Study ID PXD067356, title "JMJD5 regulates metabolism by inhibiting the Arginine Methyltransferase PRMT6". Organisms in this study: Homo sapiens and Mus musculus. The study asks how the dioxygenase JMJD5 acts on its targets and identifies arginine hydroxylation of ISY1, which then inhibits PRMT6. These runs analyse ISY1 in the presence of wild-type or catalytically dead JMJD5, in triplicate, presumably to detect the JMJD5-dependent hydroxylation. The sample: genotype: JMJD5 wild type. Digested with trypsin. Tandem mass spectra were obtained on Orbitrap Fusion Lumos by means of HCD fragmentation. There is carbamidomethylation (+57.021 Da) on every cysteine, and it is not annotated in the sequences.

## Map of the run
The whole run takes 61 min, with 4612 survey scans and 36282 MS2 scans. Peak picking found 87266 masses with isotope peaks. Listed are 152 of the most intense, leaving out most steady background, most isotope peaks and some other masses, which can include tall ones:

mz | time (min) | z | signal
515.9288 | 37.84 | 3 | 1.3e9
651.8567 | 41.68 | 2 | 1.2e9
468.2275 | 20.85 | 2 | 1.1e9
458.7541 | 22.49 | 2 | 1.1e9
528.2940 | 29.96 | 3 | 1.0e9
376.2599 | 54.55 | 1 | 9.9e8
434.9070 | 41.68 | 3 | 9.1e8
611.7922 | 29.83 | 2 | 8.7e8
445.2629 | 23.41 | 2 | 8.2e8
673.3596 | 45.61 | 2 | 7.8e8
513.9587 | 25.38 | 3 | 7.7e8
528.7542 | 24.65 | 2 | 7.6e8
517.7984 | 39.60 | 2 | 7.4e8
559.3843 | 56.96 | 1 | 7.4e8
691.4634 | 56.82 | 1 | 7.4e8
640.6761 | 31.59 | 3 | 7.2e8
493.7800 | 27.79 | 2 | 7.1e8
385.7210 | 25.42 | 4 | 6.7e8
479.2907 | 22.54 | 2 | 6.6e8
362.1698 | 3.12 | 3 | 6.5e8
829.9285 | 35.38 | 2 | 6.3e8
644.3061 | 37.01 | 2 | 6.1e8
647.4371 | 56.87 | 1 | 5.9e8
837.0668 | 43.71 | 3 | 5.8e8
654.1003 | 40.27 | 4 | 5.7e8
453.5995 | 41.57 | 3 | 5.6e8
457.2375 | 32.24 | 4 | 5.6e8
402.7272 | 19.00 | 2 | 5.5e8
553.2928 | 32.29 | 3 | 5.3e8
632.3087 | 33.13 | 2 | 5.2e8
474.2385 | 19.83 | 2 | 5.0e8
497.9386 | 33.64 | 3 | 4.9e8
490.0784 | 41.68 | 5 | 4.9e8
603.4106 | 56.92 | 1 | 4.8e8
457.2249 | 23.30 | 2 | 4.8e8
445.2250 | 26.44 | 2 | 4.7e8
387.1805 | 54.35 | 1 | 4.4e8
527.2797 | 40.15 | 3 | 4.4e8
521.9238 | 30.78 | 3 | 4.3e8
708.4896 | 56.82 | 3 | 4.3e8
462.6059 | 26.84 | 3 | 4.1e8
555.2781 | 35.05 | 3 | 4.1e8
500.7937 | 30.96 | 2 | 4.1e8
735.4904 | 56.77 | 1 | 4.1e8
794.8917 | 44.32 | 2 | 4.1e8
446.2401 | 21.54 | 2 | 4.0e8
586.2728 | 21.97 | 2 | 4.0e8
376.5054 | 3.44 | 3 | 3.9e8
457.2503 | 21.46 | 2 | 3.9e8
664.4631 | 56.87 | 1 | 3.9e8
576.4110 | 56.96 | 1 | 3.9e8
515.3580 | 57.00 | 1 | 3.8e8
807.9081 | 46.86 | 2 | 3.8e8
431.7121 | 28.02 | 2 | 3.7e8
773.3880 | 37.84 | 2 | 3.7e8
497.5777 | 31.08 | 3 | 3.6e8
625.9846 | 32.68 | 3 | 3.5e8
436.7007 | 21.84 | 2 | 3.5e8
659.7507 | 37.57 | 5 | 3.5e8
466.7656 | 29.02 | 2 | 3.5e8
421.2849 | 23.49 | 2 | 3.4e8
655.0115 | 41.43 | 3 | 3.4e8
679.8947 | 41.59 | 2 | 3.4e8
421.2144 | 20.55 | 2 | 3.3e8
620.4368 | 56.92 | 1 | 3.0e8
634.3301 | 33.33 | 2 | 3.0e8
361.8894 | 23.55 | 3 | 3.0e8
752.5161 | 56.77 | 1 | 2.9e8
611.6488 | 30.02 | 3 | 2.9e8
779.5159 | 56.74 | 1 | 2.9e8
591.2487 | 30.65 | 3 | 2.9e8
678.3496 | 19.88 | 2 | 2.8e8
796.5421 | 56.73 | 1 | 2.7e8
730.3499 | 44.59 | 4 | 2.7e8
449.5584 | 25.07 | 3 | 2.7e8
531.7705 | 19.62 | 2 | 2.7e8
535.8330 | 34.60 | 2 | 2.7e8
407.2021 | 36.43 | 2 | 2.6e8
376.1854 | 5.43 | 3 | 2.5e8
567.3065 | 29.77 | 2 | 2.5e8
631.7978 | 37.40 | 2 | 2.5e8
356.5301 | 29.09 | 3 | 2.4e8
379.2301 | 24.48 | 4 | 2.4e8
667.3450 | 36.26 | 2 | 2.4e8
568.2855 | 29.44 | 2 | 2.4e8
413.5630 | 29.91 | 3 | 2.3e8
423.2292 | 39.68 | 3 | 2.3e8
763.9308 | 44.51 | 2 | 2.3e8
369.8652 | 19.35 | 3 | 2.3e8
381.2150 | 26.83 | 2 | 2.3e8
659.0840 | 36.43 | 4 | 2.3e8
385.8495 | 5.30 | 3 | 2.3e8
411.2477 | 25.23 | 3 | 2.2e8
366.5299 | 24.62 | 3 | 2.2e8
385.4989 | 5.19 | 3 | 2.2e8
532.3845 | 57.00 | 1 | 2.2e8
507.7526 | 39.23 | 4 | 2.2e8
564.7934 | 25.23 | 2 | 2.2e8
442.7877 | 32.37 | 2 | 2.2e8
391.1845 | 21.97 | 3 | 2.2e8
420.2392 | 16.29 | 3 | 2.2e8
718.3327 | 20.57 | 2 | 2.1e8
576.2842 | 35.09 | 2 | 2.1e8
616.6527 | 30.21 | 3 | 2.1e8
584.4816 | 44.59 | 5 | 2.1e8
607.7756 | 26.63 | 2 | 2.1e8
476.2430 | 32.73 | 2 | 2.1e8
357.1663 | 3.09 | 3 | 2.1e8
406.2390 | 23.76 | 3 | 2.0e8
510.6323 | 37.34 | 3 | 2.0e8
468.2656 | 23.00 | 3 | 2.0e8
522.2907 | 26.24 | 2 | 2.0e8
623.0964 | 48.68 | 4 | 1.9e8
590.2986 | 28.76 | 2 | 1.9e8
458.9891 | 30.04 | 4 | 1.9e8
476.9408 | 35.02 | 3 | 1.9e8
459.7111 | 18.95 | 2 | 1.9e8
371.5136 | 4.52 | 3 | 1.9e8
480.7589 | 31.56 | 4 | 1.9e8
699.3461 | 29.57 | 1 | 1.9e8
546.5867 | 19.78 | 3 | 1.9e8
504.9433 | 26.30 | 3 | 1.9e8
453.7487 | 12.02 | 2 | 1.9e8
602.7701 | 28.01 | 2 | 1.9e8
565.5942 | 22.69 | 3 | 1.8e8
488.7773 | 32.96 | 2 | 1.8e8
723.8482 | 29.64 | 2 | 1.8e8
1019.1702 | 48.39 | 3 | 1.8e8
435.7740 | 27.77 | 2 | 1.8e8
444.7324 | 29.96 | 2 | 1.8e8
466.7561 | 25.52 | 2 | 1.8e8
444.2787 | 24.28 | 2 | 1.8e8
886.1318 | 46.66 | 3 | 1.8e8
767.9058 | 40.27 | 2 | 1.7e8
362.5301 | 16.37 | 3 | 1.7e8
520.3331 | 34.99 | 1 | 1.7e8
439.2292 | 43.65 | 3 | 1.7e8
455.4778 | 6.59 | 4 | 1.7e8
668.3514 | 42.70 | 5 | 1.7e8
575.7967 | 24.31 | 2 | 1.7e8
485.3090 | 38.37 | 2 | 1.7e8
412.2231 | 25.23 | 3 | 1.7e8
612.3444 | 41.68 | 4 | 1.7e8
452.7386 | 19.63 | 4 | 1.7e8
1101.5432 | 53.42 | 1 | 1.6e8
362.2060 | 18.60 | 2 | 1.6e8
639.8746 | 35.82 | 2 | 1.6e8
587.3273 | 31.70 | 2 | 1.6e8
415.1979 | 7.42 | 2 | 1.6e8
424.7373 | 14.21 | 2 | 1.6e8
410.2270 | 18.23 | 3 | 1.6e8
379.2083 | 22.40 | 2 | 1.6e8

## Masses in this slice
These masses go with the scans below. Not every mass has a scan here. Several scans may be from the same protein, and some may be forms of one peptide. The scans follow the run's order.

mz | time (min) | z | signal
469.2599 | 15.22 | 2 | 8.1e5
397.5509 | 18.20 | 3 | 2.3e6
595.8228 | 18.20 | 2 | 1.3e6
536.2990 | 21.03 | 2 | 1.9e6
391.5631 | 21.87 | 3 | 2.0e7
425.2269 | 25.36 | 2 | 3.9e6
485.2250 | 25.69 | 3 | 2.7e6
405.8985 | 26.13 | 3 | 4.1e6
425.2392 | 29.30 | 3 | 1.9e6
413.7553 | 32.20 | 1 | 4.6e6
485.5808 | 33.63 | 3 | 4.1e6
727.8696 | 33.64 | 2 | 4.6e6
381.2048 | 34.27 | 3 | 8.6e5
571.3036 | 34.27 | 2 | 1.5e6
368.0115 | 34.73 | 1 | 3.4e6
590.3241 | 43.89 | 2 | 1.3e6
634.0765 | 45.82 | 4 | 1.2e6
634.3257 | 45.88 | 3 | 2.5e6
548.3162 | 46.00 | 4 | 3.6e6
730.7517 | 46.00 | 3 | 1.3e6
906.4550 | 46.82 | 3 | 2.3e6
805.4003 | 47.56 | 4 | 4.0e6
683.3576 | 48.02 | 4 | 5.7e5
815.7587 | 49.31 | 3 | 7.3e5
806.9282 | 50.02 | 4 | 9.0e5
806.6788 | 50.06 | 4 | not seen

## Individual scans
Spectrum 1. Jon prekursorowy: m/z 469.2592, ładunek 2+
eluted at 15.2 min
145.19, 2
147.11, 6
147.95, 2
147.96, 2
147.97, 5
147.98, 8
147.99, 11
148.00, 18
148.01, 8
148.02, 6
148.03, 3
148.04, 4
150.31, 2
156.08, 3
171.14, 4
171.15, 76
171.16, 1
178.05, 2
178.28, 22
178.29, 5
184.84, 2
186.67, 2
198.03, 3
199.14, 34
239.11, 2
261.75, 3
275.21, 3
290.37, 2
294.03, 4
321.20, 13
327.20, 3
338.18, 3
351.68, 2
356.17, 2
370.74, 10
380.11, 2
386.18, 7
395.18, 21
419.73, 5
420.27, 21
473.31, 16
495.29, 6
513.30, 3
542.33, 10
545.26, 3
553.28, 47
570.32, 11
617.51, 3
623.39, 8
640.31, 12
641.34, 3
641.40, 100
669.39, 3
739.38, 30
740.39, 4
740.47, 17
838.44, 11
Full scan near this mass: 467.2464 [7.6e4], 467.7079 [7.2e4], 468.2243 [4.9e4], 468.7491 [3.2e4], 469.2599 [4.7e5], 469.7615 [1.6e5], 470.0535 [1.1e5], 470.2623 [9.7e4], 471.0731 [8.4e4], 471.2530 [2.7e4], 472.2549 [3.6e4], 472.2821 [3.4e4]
Interpretation: VVVS(+79.97)PTKK
Conf.: 95%
Other candidates: nothing close
From: Nucleolin (NCL, P19338)
What each peak is: 147.11 -> y1; 171.15 -> a2; 199.14 -> b2; 275.21 -> y2; 321.20 -> y6-H3PO4²⁺; 327.20 -> internal-PTK; 370.74 -> y7-H3PO4²⁺; 419.73 -> y7²⁺; 420.27 -> precursor-H3PO4²⁺; 473.31 -> y4; 542.33 -> y5-H3PO4; 640.31 -> y5; 641.40 -> y6-H3PO4; 739.38 -> y6; 740.47 -> y7-H3PO4; 838.44 -> y7

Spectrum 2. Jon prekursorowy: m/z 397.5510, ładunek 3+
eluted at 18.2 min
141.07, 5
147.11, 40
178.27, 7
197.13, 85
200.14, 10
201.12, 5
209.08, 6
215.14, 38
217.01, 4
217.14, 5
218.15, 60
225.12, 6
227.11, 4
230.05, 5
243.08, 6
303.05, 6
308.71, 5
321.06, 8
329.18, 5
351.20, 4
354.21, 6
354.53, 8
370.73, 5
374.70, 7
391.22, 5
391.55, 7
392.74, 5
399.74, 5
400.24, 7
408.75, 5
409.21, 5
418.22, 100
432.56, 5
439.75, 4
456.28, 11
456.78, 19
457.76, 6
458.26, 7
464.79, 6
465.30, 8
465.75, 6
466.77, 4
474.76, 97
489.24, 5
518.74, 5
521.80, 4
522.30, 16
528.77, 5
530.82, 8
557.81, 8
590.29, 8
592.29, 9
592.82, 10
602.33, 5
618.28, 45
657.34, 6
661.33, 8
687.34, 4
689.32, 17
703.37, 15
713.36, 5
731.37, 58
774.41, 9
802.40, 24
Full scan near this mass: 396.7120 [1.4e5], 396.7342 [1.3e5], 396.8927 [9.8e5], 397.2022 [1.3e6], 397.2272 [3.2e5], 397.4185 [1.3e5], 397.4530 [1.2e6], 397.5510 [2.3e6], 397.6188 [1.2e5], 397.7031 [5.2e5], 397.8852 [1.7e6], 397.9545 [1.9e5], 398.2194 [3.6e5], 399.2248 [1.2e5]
Interpretation: EILSRGSTEAK
Conf.: 99%
Other candidates: nothing close
From: Kinetochore-associated protein DSN1 homolog (DSN1, Q9H410)
What each peak is: 147.11 -> y1; 200.14 -> y2-H2O; 201.12 -> y2-NH3; 215.14 -> a2; 218.15 -> y2; 225.12 -> b2-H2O; 329.18 -> y3-H2O; 374.70 -> y7²⁺; 391.55 -> precursor-H2O³⁺; 409.21 -> y8-H2O²⁺; 418.22 -> y8²⁺; 465.75 -> y9-H2O²⁺; 474.76 -> y9²⁺; 592.29 -> y6; 731.37 -> y7-NH3

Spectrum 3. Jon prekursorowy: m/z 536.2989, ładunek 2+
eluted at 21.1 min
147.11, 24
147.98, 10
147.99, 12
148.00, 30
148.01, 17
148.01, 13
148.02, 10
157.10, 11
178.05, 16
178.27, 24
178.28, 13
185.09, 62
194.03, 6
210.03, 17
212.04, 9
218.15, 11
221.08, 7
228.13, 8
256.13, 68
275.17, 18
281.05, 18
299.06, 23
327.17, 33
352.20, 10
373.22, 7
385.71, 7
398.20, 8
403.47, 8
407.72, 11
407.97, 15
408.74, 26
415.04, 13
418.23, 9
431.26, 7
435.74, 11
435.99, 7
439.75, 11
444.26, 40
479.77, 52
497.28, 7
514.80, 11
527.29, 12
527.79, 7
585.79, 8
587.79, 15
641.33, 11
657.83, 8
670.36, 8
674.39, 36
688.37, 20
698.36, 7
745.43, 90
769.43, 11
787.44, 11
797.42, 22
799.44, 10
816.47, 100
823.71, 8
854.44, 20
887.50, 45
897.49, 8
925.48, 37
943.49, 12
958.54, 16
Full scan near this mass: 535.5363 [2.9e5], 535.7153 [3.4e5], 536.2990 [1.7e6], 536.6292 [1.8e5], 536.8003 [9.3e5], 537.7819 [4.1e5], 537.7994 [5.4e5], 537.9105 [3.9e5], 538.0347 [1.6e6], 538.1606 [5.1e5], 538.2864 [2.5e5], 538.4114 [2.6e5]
Interpretation: (+42.01)-AAAAASRGVGAK
Conf.: 99%
Other candidates: nothing close
From: NADH dehydrogenase [ubiquinone] 1 alpha subcomplex subunit 2 (NDUFA2, O43678)
What each peak is: 147.11 -> y1; 157.10 -> a2; 185.09 -> b2; 218.15 -> y2; 228.13 -> a3; 256.13 -> b3; 275.17 -> y3; 327.17 -> b4; 373.22 -> y8²⁺; 398.20 -> b5; 408.74 -> y9²⁺; 431.26 -> y5; 435.74 -> y10-NH3²⁺; 444.26 -> y10²⁺; 479.77 -> y11²⁺; 527.29 -> precursor-H2O²⁺; 527.79 -> precursor-NH3²⁺; 641.33 -> b7; 670.36 -> a8; 674.39 -> y7; 698.36 -> b8; 745.43 -> y8; 769.43 -> a9; 797.42 -> b9; 799.44 -> y9-NH3; 816.47 -> y9; 854.44 -> b10; 887.50 -> y10; 897.49 -> a11; 925.48 -> b11; 958.54 -> y11

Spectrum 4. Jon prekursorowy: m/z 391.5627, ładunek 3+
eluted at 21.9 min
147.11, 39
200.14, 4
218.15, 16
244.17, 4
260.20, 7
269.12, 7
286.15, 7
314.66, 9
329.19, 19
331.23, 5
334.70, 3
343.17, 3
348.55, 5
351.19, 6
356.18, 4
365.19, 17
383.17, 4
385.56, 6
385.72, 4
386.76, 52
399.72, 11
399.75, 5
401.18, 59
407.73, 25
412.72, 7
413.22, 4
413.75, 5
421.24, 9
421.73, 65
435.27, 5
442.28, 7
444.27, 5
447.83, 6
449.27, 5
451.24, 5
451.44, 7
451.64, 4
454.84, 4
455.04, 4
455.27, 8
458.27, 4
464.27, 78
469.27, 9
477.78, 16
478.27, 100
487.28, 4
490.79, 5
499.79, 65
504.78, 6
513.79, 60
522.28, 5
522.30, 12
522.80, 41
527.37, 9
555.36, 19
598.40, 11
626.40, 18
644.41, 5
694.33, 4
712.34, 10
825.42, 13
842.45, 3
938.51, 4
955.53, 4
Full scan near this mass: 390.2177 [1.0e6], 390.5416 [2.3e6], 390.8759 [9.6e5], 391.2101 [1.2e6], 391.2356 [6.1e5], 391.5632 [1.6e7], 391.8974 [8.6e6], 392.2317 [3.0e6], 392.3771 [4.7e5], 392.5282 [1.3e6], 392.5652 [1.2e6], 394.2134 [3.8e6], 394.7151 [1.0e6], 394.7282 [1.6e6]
Interpretation: ERDARTLLAK
Conf.: 99%
Other candidates: nothing close
From: Nucleolin (NCL, P19338)
What each peak is: 147.11 -> y1; 200.14 -> y2-H2O; 218.15 -> y2; 269.12 -> b2-NH3; 286.15 -> b2; 314.66 -> b5²⁺; 329.19 -> internal-ART; 331.23 -> y3; 343.17 -> internal-RDA; 348.55 -> y9³⁺; 356.18 -> b6-H2O²⁺; 365.19 -> b6²⁺; 383.17 -> b3-H2O; 385.56 -> precursor-H2O³⁺; 386.76 -> y7²⁺; 401.18 -> b3; 412.72 -> b7-H2O²⁺; 413.22 -> b7-NH3²⁺; 421.73 -> b7²⁺; 442.28 -> internal-ARTL; 444.27 -> y8²⁺; 469.27 -> b8-H2O²⁺; 478.27 -> b8²⁺; 504.78 -> b9-H2O²⁺; 513.79 -> b9²⁺; 712.34 -> b6-NH3; 825.42 -> b7-NH3; 842.45 -> b7; 938.51 -> b8-NH3; 955.53 -> b8

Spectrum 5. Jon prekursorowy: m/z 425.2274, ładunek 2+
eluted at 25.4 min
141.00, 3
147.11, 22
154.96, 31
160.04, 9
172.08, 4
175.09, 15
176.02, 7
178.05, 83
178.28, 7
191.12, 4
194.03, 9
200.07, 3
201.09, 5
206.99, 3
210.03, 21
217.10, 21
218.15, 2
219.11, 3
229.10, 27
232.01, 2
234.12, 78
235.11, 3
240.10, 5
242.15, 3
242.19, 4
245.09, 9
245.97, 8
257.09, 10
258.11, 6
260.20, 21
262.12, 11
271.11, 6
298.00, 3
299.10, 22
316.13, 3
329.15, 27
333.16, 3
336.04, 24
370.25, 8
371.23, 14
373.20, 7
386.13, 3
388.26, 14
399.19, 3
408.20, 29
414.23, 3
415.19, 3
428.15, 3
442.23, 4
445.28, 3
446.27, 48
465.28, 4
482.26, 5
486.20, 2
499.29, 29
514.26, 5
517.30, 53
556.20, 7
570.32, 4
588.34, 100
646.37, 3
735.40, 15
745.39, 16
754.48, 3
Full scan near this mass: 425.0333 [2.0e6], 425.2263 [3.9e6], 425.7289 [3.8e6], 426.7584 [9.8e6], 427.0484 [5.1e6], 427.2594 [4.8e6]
Interpretation: NFAEQLK
Conf.: 99%
Other candidates: nothing close
From: Mediator of RNA polymerase II transcription subunit 18 (MED18, Q9BUE0)
What each peak is: 147.11 -> y1; 191.12 -> internal-FA-CO; 201.09 -> internal-AE; 219.11 -> internal-FA; 234.12 -> a2; 240.10 -> internal-EQ-H2O; 242.15 -> internal-QL; 242.19 -> y2-H2O; 245.09 -> b2-NH3; 258.11 -> internal-EQ; 260.20 -> y2; 262.12 -> b2; 316.13 -> b3-NH3; 329.15 -> internal-AEQ; 333.16 -> b3; 370.25 -> y3-H2O; 371.23 -> y3-NH3; 388.26 -> y3; 442.23 -> internal-AEQL; 499.29 -> y4-H2O; 517.30 -> y4; 570.32 -> y5-H2O; 588.34 -> y5; 735.40 -> y6

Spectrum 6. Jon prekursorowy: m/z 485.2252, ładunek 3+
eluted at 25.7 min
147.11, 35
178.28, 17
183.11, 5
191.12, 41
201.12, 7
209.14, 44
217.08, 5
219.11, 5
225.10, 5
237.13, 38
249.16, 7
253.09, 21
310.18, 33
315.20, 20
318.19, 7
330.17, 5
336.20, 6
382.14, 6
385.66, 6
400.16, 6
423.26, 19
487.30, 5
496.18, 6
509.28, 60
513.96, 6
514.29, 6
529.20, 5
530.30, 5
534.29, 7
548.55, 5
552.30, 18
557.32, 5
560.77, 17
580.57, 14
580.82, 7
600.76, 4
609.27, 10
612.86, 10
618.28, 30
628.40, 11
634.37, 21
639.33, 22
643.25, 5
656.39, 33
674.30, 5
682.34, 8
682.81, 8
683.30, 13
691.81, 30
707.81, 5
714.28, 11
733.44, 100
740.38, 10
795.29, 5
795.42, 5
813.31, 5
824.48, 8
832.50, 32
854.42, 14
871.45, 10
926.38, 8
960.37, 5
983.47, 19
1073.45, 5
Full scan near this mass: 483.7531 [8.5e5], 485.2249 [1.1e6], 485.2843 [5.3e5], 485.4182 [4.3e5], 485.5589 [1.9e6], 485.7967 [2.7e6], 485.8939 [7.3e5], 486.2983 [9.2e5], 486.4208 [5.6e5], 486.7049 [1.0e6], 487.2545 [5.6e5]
Interpretation: AFDHENTSELYK
Conf.: 99%
Other candidates: nothing close
From: Abnormal spindle-like microcephaly-associated protein (ASPM, Q8IZT6)
What each peak is: 147.11 -> y1; 191.12 -> a2; 219.11 -> b2; 310.18 -> y2; 330.17 -> internal-SEL; 382.14 -> internal-DHE; 400.16 -> internal-FDH; 423.26 -> y3; 496.18 -> internal-DHEN; 529.20 -> internal-FDHE; 534.29 -> y4-H2O; 552.30 -> y4; 560.77 -> y9²⁺; 609.27 -> y10-H2O²⁺; 618.28 -> y10²⁺; 639.33 -> y5; 682.81 -> y11-H2O²⁺; 683.30 -> y11-NH3²⁺; 691.81 -> y11²⁺; 714.28 -> b6; 740.38 -> y6; 854.42 -> y7; 983.47 -> y8
Probably co-isolated: RVMGLVPAK, 2+, precursor 485.80. Ions: 315.20 -> y3; 557.32 -> b5; 656.39 -> b6; 824.48 -> b8

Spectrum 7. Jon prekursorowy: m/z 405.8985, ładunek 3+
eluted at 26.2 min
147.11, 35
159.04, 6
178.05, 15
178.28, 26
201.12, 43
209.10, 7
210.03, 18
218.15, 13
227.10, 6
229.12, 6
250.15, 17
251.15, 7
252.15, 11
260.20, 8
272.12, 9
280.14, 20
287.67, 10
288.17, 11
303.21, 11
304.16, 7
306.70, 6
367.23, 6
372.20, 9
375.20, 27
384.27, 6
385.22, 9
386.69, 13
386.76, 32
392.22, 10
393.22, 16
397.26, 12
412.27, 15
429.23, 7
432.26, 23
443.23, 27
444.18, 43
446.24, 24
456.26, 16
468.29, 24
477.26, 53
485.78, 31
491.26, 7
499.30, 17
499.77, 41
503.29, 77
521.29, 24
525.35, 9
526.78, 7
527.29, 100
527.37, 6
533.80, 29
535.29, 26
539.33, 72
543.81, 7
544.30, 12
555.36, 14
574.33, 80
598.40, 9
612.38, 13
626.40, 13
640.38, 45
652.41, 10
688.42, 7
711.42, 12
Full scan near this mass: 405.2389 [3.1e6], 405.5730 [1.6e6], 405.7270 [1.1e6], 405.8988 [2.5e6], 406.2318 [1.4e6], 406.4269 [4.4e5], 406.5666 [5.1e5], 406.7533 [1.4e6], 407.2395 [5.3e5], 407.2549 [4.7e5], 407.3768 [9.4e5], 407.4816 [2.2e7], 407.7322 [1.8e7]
Relative to scan 4, this peptide measures about 43.01 Da heavier. Shared peaks include scan 4's y1, y2 and y7²⁺. Moved by the same mass, divided by the ion's charge: scan 4's b3 to 444.18, b6²⁺ to 386.69, b7²⁺ to 443.23, b8²⁺ to 499.77, b9²⁺ to 535.29.
Interpretation: (+43.01)-ERDARTLLAK
Conf.: 65%
Other candidates: nothing close
From: Nucleolin (NCL, P19338), if the peptide is right
What each peak is: 147.11 -> y1; 201.12 -> y2-NH3; 218.15 -> y2; 386.69 -> b6²⁺; 386.76 -> y7²⁺; 443.23 -> b7²⁺; 444.18 -> b3; 491.26 -> b8-NH3²⁺; 499.77 -> b8²⁺; 526.78 -> b9-NH3²⁺; 535.29 -> b9²⁺

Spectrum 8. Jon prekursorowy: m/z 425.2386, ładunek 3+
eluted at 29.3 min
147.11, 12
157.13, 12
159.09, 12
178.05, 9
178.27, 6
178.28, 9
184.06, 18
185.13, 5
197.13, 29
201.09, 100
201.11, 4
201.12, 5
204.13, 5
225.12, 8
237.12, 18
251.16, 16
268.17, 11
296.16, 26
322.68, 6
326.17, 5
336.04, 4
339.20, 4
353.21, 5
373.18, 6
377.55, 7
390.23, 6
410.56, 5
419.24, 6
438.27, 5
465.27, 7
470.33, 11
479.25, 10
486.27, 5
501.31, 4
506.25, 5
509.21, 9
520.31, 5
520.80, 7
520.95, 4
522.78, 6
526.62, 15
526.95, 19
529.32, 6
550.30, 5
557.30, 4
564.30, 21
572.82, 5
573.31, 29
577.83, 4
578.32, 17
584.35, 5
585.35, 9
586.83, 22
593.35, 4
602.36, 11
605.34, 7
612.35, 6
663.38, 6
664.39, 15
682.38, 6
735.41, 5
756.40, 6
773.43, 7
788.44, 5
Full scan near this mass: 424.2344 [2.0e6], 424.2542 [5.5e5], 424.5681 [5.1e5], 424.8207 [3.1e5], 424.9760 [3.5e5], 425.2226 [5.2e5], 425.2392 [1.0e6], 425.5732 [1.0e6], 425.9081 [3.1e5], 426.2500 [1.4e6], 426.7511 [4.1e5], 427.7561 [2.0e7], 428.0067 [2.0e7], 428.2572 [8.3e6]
Interpretation: TDRLWERLGK
Conf.: 99%
Other candidates: nothing close
From: ATP-dependent RNA helicase DDX1 (DDX1, Q92499)
What each peak is: 147.11 -> y1; 159.09 -> Imm-W; 204.13 -> y2; 353.21 -> y8³⁺; 373.18 -> b3; 419.24 -> precursor-H2O³⁺; 479.25 -> b7²⁺; 486.27 -> b4; 520.31 -> y8-H2O²⁺; 520.80 -> y8-NH3²⁺; 529.32 -> y8²⁺; 564.30 -> b9²⁺; 577.83 -> y9-H2O²⁺; 578.32 -> y9-NH3²⁺; 584.35 -> y5-H2O; 586.83 -> y9²⁺; 602.36 -> y5; 788.44 -> y6

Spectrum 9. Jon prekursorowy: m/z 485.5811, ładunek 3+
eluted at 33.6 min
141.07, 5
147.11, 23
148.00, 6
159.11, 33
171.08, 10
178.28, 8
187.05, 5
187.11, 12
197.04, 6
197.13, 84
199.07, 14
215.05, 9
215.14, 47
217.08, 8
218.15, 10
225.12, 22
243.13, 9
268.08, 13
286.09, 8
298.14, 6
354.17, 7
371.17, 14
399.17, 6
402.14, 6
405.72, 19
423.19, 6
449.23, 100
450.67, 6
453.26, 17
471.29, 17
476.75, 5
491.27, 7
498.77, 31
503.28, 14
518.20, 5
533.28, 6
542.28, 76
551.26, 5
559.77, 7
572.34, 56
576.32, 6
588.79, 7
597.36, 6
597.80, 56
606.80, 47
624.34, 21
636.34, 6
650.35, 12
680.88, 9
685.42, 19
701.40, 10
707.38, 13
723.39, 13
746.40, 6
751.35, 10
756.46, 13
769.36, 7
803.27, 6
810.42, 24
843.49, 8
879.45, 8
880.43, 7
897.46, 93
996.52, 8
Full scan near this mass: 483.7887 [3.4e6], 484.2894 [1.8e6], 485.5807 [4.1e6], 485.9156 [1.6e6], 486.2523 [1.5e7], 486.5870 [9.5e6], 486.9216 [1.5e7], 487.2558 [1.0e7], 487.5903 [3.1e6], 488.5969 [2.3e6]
Interpretation: ELESVSSFRSWK
Conf.: 99%
Other candidates: nothing close
From: Phosphatidylinositol-3,5-bisphosphate 3-phosphatase MTMR3 (MTMR3, Q13615)
What each peak is: 147.11 -> y1; 159.11 -> internal-SV-CO; 187.11 -> internal-SV; 199.07 -> internal-ES-H2O; 215.14 -> a2; 217.08 -> internal-ES; 225.12 -> b2-H2O; 243.13 -> b2; 354.17 -> b3-H2O; 405.72 -> y6²⁺; 449.23 -> y7²⁺; 498.77 -> y8²⁺; 533.28 -> y9-H2O²⁺; 542.28 -> y9²⁺; 576.32 -> y4; 597.80 -> y10-H2O²⁺; 606.80 -> y10²⁺; 723.39 -> y5; 810.42 -> y6; 879.45 -> y7-H2O; 880.43 -> y7-NH3; 897.46 -> y7; 996.52 -> y8

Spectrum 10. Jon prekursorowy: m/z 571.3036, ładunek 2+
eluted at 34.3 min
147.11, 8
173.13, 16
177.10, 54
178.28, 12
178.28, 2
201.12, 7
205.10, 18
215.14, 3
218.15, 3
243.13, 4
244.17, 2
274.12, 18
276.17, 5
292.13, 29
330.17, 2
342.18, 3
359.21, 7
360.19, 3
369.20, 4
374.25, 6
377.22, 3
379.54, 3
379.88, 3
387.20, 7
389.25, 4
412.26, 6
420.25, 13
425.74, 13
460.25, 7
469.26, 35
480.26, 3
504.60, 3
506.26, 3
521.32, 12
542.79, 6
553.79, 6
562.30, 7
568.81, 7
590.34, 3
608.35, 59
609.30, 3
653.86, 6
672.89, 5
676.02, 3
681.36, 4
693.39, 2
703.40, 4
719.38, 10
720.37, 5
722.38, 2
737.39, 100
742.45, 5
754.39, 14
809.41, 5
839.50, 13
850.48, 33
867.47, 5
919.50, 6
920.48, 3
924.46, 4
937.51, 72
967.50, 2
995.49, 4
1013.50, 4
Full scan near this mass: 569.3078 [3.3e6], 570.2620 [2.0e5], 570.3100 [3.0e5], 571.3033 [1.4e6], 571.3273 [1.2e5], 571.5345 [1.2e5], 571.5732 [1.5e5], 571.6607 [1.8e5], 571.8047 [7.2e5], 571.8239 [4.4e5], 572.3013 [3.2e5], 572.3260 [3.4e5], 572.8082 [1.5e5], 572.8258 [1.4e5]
Interpretation: GFSLESFRAK
Conf.: 99%
Other candidates: nothing close
From: Kinetochore-associated protein DSN1 homolog (DSN1, Q9H410)
What each peak is: 147.11 -> y1; 177.10 -> a2; 201.12 -> y2-NH3; 205.10 -> b2; 215.14 -> internal-LE-CO; 218.15 -> y2; 243.13 -> internal-LE; 274.12 -> b3-H2O; 292.13 -> b3; 330.17 -> internal-SLE; 360.19 -> y6-H2O²⁺; 369.20 -> y6²⁺; 374.25 -> y3; 387.20 -> b4-H2O; 425.74 -> y7²⁺; 460.25 -> y8-H2O²⁺; 469.26 -> y8²⁺; 521.32 -> y4; 542.79 -> y9²⁺; 562.30 -> precursor-H2O²⁺; 590.34 -> y5-H2O; 608.35 -> y5; 719.38 -> y6-H2O; 720.37 -> y6-NH3; 737.39 -> y6; 850.48 -> y7; 919.50 -> y8-H2O; 920.48 -> y8-NH3; 924.46 -> b8; 937.51 -> y8; 967.50 -> a9; 995.49 -> b9

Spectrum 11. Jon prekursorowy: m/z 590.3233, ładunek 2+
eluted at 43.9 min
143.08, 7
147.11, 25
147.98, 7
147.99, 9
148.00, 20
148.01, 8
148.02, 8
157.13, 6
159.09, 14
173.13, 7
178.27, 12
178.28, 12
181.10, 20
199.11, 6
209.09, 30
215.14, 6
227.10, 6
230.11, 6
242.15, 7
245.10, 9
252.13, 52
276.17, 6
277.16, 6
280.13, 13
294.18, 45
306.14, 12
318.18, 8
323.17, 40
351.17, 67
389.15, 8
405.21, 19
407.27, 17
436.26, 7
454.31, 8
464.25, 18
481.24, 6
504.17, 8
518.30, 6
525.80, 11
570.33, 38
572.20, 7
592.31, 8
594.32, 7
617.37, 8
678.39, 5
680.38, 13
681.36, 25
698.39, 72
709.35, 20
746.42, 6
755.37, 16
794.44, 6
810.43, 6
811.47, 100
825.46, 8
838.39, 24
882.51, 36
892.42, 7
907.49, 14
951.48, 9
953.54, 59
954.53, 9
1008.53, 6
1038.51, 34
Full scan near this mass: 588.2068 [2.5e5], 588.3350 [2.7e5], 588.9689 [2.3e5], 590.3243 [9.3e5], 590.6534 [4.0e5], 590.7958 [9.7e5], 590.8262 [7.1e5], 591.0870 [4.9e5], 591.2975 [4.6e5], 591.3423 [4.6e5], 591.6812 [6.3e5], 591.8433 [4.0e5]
Interpretation: EPAALQYIFK
Conf.: 99%
Other candidates: nothing close
From: Serine/threonine-protein phosphatase 2A regulatory subunit B'' subunit gamma (PPP2R3C, Q969Q6)
What each peak is: 143.08 -> internal-AA; 147.11 -> y1; 199.11 -> a2; 209.09 -> b2-H2O; 227.10 -> b2; 242.15 -> internal-LQ; 276.17 -> y2-H2O; 277.16 -> y2-NH3; 280.13 -> b3-H2O; 294.18 -> y2; 351.17 -> b4-H2O; 405.21 -> internal-LQY; 407.27 -> y3; 464.25 -> b5-H2O; 518.30 -> internal-LQYI; 525.80 -> y9²⁺; 570.33 -> y4; 592.31 -> b6-H2O; 681.36 -> y5-NH3; 698.39 -> y5; 755.37 -> b7-H2O; 794.44 -> y6-NH3; 811.47 -> y6; 882.51 -> y7; 953.54 -> y8

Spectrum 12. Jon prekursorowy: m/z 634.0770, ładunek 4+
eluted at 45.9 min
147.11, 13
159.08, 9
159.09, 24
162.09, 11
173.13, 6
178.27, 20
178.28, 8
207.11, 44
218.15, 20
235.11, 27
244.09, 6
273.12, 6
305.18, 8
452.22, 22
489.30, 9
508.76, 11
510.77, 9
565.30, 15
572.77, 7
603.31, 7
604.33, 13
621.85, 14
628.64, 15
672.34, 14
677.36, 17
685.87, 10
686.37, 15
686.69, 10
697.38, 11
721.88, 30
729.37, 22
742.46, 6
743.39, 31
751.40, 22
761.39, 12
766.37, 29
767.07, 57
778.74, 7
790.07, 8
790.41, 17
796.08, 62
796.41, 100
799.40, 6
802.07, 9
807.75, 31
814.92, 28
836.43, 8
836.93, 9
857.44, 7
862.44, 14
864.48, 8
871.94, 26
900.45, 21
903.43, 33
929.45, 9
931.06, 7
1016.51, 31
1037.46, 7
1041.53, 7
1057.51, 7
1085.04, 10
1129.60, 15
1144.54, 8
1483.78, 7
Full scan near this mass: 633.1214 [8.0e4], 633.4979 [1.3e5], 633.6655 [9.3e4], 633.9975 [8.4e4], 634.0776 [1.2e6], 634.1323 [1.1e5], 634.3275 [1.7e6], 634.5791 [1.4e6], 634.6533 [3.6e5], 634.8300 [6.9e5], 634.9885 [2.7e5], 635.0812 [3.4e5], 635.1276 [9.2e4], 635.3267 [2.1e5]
Interpretation: FSLERQTWDQLLLHYQQEAK
Conf.: 99%
Other candidates: nothing close
From: Kinetochore-associated protein DSN1 homolog (DSN1, Q9H410)
What each peak is: 147.11 -> y1; 159.09 -> Imm-W; 207.11 -> a2; 218.15 -> y2; 235.11 -> b2; 244.09 -> internal-DQ; 452.22 -> y7²⁺; 508.76 -> y8²⁺; 565.30 -> y9²⁺; 603.31 -> y5; 621.85 -> y10²⁺; 677.36 -> y11-NH3²⁺; 685.87 -> y11²⁺; 729.37 -> y17³⁺; 743.39 -> y12²⁺; 761.39 -> b6; 766.37 -> y6; 767.07 -> y18³⁺; 796.08 -> y19³⁺; 796.41 -> y19³⁺ 13C; 836.43 -> y13²⁺; 836.93 -> y13²⁺ 13C; 862.44 -> b7; 903.43 -> y7; 1016.51 -> y8; 1085.04 -> b17-H2O²⁺; 1129.60 -> y9

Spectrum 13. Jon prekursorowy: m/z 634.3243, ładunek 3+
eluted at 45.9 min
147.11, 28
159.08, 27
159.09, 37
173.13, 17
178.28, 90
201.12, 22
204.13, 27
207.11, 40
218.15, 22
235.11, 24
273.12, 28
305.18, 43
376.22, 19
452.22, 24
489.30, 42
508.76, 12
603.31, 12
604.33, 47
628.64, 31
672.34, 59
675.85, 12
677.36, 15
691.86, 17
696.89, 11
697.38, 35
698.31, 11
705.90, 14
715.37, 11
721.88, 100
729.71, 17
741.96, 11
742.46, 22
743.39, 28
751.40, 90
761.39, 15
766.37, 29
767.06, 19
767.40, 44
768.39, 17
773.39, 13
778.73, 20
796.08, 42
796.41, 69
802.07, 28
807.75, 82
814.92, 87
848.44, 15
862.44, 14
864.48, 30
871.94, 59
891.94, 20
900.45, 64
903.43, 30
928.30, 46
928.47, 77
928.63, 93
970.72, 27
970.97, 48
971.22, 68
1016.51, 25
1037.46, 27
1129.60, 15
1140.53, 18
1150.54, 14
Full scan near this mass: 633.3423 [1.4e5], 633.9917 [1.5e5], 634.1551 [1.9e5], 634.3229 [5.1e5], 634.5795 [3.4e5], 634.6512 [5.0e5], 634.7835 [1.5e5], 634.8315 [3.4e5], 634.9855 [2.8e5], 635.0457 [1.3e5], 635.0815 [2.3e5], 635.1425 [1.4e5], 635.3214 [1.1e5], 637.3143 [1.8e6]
Compared with scan 12, the neutral mass is about 632.33 Da lighter. Shared peaks include that scan's y5, y6, y7, y7²⁺, y8, y8²⁺, y9 and y12²⁺.
Interpretation: QTWDQLLLHYQQEAK
Conf.: 90%
Other candidates: nothing close
From: Kinetochore-associated protein DSN1 homolog (DSN1, Q9H410)
What each peak is: 147.11 -> y1; 159.09 -> Imm-W; 201.12 -> y2-NH3; 218.15 -> y2; 452.22 -> y7²⁺; 508.76 -> y8²⁺; 603.31 -> y5; 628.64 -> precursor-NH3³⁺; 677.36 -> y11-NH3²⁺; 743.39 -> y12²⁺; 766.37 -> y6; 903.43 -> y7; 1016.51 -> y8; 1129.60 -> y9

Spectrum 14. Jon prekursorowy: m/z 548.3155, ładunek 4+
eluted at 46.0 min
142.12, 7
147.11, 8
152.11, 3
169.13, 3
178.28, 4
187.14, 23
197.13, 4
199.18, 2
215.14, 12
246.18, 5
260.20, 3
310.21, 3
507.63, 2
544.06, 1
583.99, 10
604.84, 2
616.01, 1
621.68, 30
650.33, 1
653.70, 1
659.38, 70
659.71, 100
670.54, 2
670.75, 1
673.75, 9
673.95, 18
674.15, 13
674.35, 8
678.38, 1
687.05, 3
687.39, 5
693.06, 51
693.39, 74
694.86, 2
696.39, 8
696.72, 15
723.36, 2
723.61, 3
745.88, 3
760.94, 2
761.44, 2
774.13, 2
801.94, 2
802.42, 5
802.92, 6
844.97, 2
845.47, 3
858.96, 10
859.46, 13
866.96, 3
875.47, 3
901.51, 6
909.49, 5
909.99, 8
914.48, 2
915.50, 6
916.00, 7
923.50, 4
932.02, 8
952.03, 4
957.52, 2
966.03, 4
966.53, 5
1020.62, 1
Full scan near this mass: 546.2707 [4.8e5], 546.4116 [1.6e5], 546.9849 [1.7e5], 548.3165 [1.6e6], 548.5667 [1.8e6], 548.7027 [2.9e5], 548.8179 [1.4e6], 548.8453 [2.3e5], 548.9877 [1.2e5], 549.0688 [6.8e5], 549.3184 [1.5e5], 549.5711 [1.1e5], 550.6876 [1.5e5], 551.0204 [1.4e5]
Interpretation: LTILNDRGVGMLTRLYNIK
Conf.: 99%
Other candidates: nothing close
From: Nck-associated protein 1 (NCKAP1, Q9Y2A7)
What each peak is: 147.11 -> y1; 187.14 -> a2; 197.13 -> b2-H2O; 215.14 -> b2; 260.20 -> y2; 310.21 -> b3-H2O; 507.63 -> y13³⁺; 544.06 -> precursor-NH3⁴⁺; 583.99 -> y15³⁺; 604.84 -> y10²⁺; 621.68 -> y16³⁺; 659.38 -> y17³⁺; 659.71 -> y17³⁺ 13C; 693.06 -> y18³⁺; 693.39 -> y18³⁺ 13C; 760.94 -> y13²⁺; 761.44 -> y13²⁺ 13C; 866.96 -> y15-NH3²⁺; 875.47 -> y15²⁺; 923.50 -> y16-NH3²⁺; 932.02 -> y16²⁺; 957.52 -> b17-NH3²⁺; 966.03 -> b17²⁺; 966.53 -> b17²⁺ 13C; 1020.62 -> y8

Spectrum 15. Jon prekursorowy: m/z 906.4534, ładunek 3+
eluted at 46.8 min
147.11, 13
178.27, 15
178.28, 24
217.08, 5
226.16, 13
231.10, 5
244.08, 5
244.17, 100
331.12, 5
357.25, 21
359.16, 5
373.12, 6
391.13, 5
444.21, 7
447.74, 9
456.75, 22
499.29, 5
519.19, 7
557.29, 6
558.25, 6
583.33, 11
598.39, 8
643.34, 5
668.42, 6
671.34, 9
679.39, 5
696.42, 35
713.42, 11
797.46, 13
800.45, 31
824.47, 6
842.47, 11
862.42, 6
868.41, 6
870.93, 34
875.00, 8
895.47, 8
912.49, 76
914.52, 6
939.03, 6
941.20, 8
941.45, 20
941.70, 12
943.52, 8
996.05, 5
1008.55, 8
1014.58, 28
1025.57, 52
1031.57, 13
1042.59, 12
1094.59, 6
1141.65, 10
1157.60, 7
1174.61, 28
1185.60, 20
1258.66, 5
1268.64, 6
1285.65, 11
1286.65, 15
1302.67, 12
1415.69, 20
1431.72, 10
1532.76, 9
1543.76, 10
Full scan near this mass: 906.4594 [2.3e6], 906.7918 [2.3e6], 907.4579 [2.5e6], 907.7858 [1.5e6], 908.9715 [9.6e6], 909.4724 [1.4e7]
Interpretation: QARNLITDICTEQCTLSDQLLPK
Conf.: 90%
Other candidates: nothing close
From: Nck-associated protein 1 (NCKAP1, Q9Y2A7)
What each peak is: 147.11 -> y1; 217.08 -> internal-TD; 226.16 -> y2-H2O; 231.10 -> internal-TE; 244.17 -> y2; 331.12 -> internal-SDQ; 357.25 -> y3; 359.16 -> internal-TEQ; 373.12 -> internal-CTE-H2O; 391.13 -> internal-CTE; 444.21 -> internal-LSDQ; 447.74 -> b8-H2O²⁺; 456.75 -> b8²⁺; 519.19 -> internal-CTEQ; 583.33 -> b5; 598.39 -> y5; 668.42 -> a6; 679.39 -> b6-NH3; 696.42 -> b6; 713.42 -> y6; 797.46 -> b7; 800.45 -> y7; 895.47 -> b8-NH3; 912.49 -> b8; 1008.55 -> b9-NH3; 1014.58 -> y9; 1025.57 -> b9; 1174.61 -> y10; 1185.60 -> b10; 1258.66 -> a11; 1268.64 -> b11-H2O; 1285.65 -> y11-NH3; 1286.65 -> b11; 1302.67 -> y11; 1415.69 -> b12; 1431.72 -> y12; 1532.76 -> y13; 1543.76 -> b13

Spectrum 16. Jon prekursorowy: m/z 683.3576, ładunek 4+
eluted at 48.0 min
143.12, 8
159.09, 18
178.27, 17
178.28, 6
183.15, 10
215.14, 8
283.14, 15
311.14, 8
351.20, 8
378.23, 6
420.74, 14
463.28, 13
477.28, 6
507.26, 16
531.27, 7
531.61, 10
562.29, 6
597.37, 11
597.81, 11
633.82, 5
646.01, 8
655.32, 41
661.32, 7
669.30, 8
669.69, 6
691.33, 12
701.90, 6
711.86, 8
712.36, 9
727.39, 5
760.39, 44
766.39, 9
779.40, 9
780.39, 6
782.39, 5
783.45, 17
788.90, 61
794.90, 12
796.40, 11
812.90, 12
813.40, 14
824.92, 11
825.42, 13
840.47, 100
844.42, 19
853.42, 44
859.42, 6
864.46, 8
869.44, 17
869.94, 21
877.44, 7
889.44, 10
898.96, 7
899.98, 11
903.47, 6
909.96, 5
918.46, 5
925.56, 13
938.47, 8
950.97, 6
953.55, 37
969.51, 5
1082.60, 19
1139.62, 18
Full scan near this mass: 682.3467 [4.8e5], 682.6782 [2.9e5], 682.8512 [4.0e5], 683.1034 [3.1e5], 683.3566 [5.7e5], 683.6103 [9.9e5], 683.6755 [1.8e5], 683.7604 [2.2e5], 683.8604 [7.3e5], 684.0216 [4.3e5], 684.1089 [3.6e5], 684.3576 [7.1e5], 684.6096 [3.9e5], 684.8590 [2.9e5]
Interpretation: none found

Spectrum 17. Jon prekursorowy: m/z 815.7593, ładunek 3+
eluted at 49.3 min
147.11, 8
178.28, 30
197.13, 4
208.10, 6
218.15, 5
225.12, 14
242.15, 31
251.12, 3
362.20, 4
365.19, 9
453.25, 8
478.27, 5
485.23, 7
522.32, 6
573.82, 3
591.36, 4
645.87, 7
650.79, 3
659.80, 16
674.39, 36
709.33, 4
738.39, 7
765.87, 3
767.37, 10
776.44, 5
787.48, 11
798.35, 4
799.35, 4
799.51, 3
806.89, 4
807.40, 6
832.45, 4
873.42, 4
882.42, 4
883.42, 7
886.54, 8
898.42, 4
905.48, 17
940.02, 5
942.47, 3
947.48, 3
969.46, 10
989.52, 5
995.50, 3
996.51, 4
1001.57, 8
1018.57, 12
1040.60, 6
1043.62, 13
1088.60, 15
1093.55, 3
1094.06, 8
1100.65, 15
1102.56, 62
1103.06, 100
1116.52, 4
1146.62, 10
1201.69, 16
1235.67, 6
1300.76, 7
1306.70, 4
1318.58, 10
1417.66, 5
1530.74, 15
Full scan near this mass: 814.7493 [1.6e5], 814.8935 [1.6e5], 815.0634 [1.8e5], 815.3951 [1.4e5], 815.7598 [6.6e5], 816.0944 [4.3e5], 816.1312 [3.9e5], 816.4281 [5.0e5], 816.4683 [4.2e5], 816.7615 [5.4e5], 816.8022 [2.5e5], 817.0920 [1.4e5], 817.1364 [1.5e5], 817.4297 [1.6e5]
Interpretation: LQPENRQICAFSDVLPVLSMK
Conf.: 99%
Other candidates: nothing close
From: Protein AAR2 homolog (AAR2, Q9Y312)
What each peak is: 147.11 -> y1; 225.12 -> b2-NH3; 242.15 -> b2; 365.19 -> y3; 478.27 -> y4; 674.39 -> y6; 738.39 -> b6; 787.48 -> y7; 886.54 -> y8; 989.52 -> y17²⁺; 1001.57 -> y9; 1088.60 -> y10; 1093.55 -> y19-H2O²⁺; 1094.06 -> y19-NH3²⁺; 1102.56 -> y19²⁺; 1103.06 -> y19²⁺ 13C; 1235.67 -> y11; 1306.70 -> y12
Probably co-isolated: AIVHAVGQELQVTGPFNLQLIAK, 3+, precursor 816.13. Ions: 218.15 -> y2; 591.36 -> b6; 776.44 -> b8; 799.51 -> y7; 905.48 -> b9; 1018.57 -> b10; 1043.62 -> y9; 1100.65 -> y10; 1146.62 -> b11; 1201.69 -> y11; 1300.76 -> y12

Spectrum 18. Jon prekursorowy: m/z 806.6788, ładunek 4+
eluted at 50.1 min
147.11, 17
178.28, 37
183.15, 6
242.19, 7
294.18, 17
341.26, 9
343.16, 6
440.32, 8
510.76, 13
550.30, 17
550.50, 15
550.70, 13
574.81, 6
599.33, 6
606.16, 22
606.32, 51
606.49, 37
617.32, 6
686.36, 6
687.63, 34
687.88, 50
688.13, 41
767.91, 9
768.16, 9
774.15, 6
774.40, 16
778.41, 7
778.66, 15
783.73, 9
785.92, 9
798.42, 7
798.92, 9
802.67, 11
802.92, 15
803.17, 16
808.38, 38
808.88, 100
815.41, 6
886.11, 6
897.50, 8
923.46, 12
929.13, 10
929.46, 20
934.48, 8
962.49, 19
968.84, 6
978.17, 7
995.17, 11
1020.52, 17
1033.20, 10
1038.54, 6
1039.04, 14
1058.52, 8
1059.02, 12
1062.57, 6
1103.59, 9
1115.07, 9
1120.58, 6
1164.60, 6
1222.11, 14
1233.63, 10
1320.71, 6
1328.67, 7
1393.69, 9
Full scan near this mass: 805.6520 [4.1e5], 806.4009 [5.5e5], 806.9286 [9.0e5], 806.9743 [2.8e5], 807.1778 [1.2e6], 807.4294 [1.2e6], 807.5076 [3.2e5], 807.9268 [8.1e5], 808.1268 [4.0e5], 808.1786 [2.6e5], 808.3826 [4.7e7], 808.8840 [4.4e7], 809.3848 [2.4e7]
Interpretation: KLVVENVDVLTQMRTSFDKPDQMAALFK
Conf.: 90%
Other candidates: nothing close
From: Nck-associated protein 1 (NCKAP1, Q9Y2A7)
What each peak is: 147.11 -> y1; 242.19 -> b2; 294.18 -> y2; 341.26 -> b3; 440.32 -> b4; 510.76 -> y9²⁺; 574.81 -> y10²⁺; 897.50 -> b8; 923.46 -> y8; 1020.52 -> y9; 1038.54 -> b18²⁺; 1393.69 -> y12-NH3

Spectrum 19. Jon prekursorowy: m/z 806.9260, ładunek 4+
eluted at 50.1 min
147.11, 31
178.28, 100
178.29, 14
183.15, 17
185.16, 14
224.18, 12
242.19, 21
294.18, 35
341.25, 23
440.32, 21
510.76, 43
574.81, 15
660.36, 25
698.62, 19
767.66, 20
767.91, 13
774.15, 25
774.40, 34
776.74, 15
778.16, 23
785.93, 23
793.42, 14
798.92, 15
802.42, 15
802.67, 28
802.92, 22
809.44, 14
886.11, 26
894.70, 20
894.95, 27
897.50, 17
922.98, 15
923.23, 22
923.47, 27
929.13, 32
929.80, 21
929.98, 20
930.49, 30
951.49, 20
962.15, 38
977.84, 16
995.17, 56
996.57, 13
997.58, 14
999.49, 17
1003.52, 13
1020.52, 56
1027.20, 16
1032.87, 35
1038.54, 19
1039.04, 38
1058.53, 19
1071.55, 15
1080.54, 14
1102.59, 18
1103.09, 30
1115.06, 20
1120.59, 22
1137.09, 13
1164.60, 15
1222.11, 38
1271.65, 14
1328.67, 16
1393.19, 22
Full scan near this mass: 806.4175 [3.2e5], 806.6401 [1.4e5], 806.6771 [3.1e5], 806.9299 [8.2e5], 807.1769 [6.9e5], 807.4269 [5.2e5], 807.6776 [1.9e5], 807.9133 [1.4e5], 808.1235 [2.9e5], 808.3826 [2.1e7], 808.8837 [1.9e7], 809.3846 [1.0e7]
Compared with scan 18, this peptide measures about 0.99 Da heavier. Shared peaks include that scan's b4, b8, y1, y2, y8, y9, y9²⁺ and y10²⁺. Moved by the same mass, divided by the ion's charge: that scan's b18²⁺ to 1039.04.
Interpretation: KLVVENVDVLTQ(+0.98)MRTSFDKPDQMAALFK
Conf.: 85%
Other candidates: nothing close
From: Nck-associated protein 1 (NCKAP1, Q9Y2A7)
What each peak is: 147.11 -> y1; 224.18 -> b2-H2O; 242.19 -> b2; 294.18 -> y2; 341.25 -> b3; 440.32 -> b4; 510.76 -> y9²⁺; 574.81 -> y10²⁺; 776.74 -> y20³⁺; 802.42 -> precursor-H2O⁴⁺; 802.67 -> precursor-NH3⁴⁺; 802.92 -> precursor-NH3⁴⁺ 13C; 886.11 -> y23³⁺; 897.50 -> b8; 923.47 -> y8; 929.13 -> y24³⁺; 962.15 -> y25³⁺; 977.84 -> b26³⁺; 995.17 -> y26³⁺; 996.57 -> b9; 997.58 -> b9 13C; 999.49 -> y17-NH3²⁺; 1020.52 -> y9; 1032.87 -> y27³⁺; 1039.04 -> b18²⁺; 1058.53 -> y18²⁺; 1103.09 -> b19²⁺; 1115.06 -> y19²⁺; 1164.60 -> y20²⁺; 1222.11 -> y21²⁺; 1271.65 -> y22²⁺; 1328.67 -> y23²⁺; 1393.19 -> y24²⁺

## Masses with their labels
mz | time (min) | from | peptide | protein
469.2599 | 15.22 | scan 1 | VVVS(+79.97)PTKK | NCL
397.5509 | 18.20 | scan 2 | EILSRGSTEAK | DSN1
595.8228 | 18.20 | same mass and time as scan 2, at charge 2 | EILSRGSTEAK | DSN1
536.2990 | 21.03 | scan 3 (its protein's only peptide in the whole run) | (+42.01)-AAAAASRGVGAK | NDUFA2 (rests on one peptide)
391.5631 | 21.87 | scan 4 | ERDARTLLAK | NCL
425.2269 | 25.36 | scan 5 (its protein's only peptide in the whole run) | NFAEQLK | MED18 (rests on one peptide)
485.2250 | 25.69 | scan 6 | AFDHENTSELYK | ASPM
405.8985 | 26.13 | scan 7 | (+43.01)-ERDARTLLAK (uncertain) | NCL, if the peptide is right
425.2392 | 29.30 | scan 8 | TDRLWERLGK | DDX1
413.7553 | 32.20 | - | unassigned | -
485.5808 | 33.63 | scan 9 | ELESVSSFRSWK | MTMR3
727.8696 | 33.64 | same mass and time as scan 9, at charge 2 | ELESVSSFRSWK | MTMR3
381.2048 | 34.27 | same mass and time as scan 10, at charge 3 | GFSLESFRAK | DSN1
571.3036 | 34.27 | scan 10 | GFSLESFRAK | DSN1
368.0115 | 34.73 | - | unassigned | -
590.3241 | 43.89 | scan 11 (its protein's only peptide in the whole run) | EPAALQYIFK | PPP2R3C (rests on one peptide)
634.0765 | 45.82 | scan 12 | FSLERQTWDQLLLHYQQEAK | DSN1
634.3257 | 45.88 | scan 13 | QTWDQLLLHYQQEAK | DSN1
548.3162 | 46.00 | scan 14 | LTILNDRGVGMLTRLYNIK | NCKAP1
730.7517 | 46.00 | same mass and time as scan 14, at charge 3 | LTILNDRGVGMLTRLYNIK | NCKAP1
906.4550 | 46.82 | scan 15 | QARNLITDICTEQCTLSDQLLPK | NCKAP1
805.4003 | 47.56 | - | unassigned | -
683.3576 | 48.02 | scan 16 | unassigned | -
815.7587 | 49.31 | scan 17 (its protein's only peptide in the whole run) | LQPENRQICAFSDVLPVLSMK | AAR2 (rests on one peptide)
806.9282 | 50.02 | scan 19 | KLVVENVDVLTQ(+0.98)MRTSFDKPDQMAALFK | NCKAP1
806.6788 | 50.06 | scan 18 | KLVVENVDVLTQMRTSFDKPDQMAALFK | NCKAP1

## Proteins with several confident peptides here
- Scans 1 and 4: 2 peptides of Nucleolin (NCL, P19338). These scans cover residues 64-71 and 389-398 of its 710 residues. Scan 7 may belong here too.
- Scans 2, 10, 12 and 13: 4 peptides of Kinetochore-associated protein DSN1 homolog (DSN1, Q9H410). These scans cover residues 158-167 and 218-248 of its 356 residues.
- Scans 14, 15, 18 and 19: 3 peptides of Nck-associated protein 1 (NCKAP1, Q9Y2A7). These scans cover residues 17-35, 609-631 and 868-895 of its 1128 residues.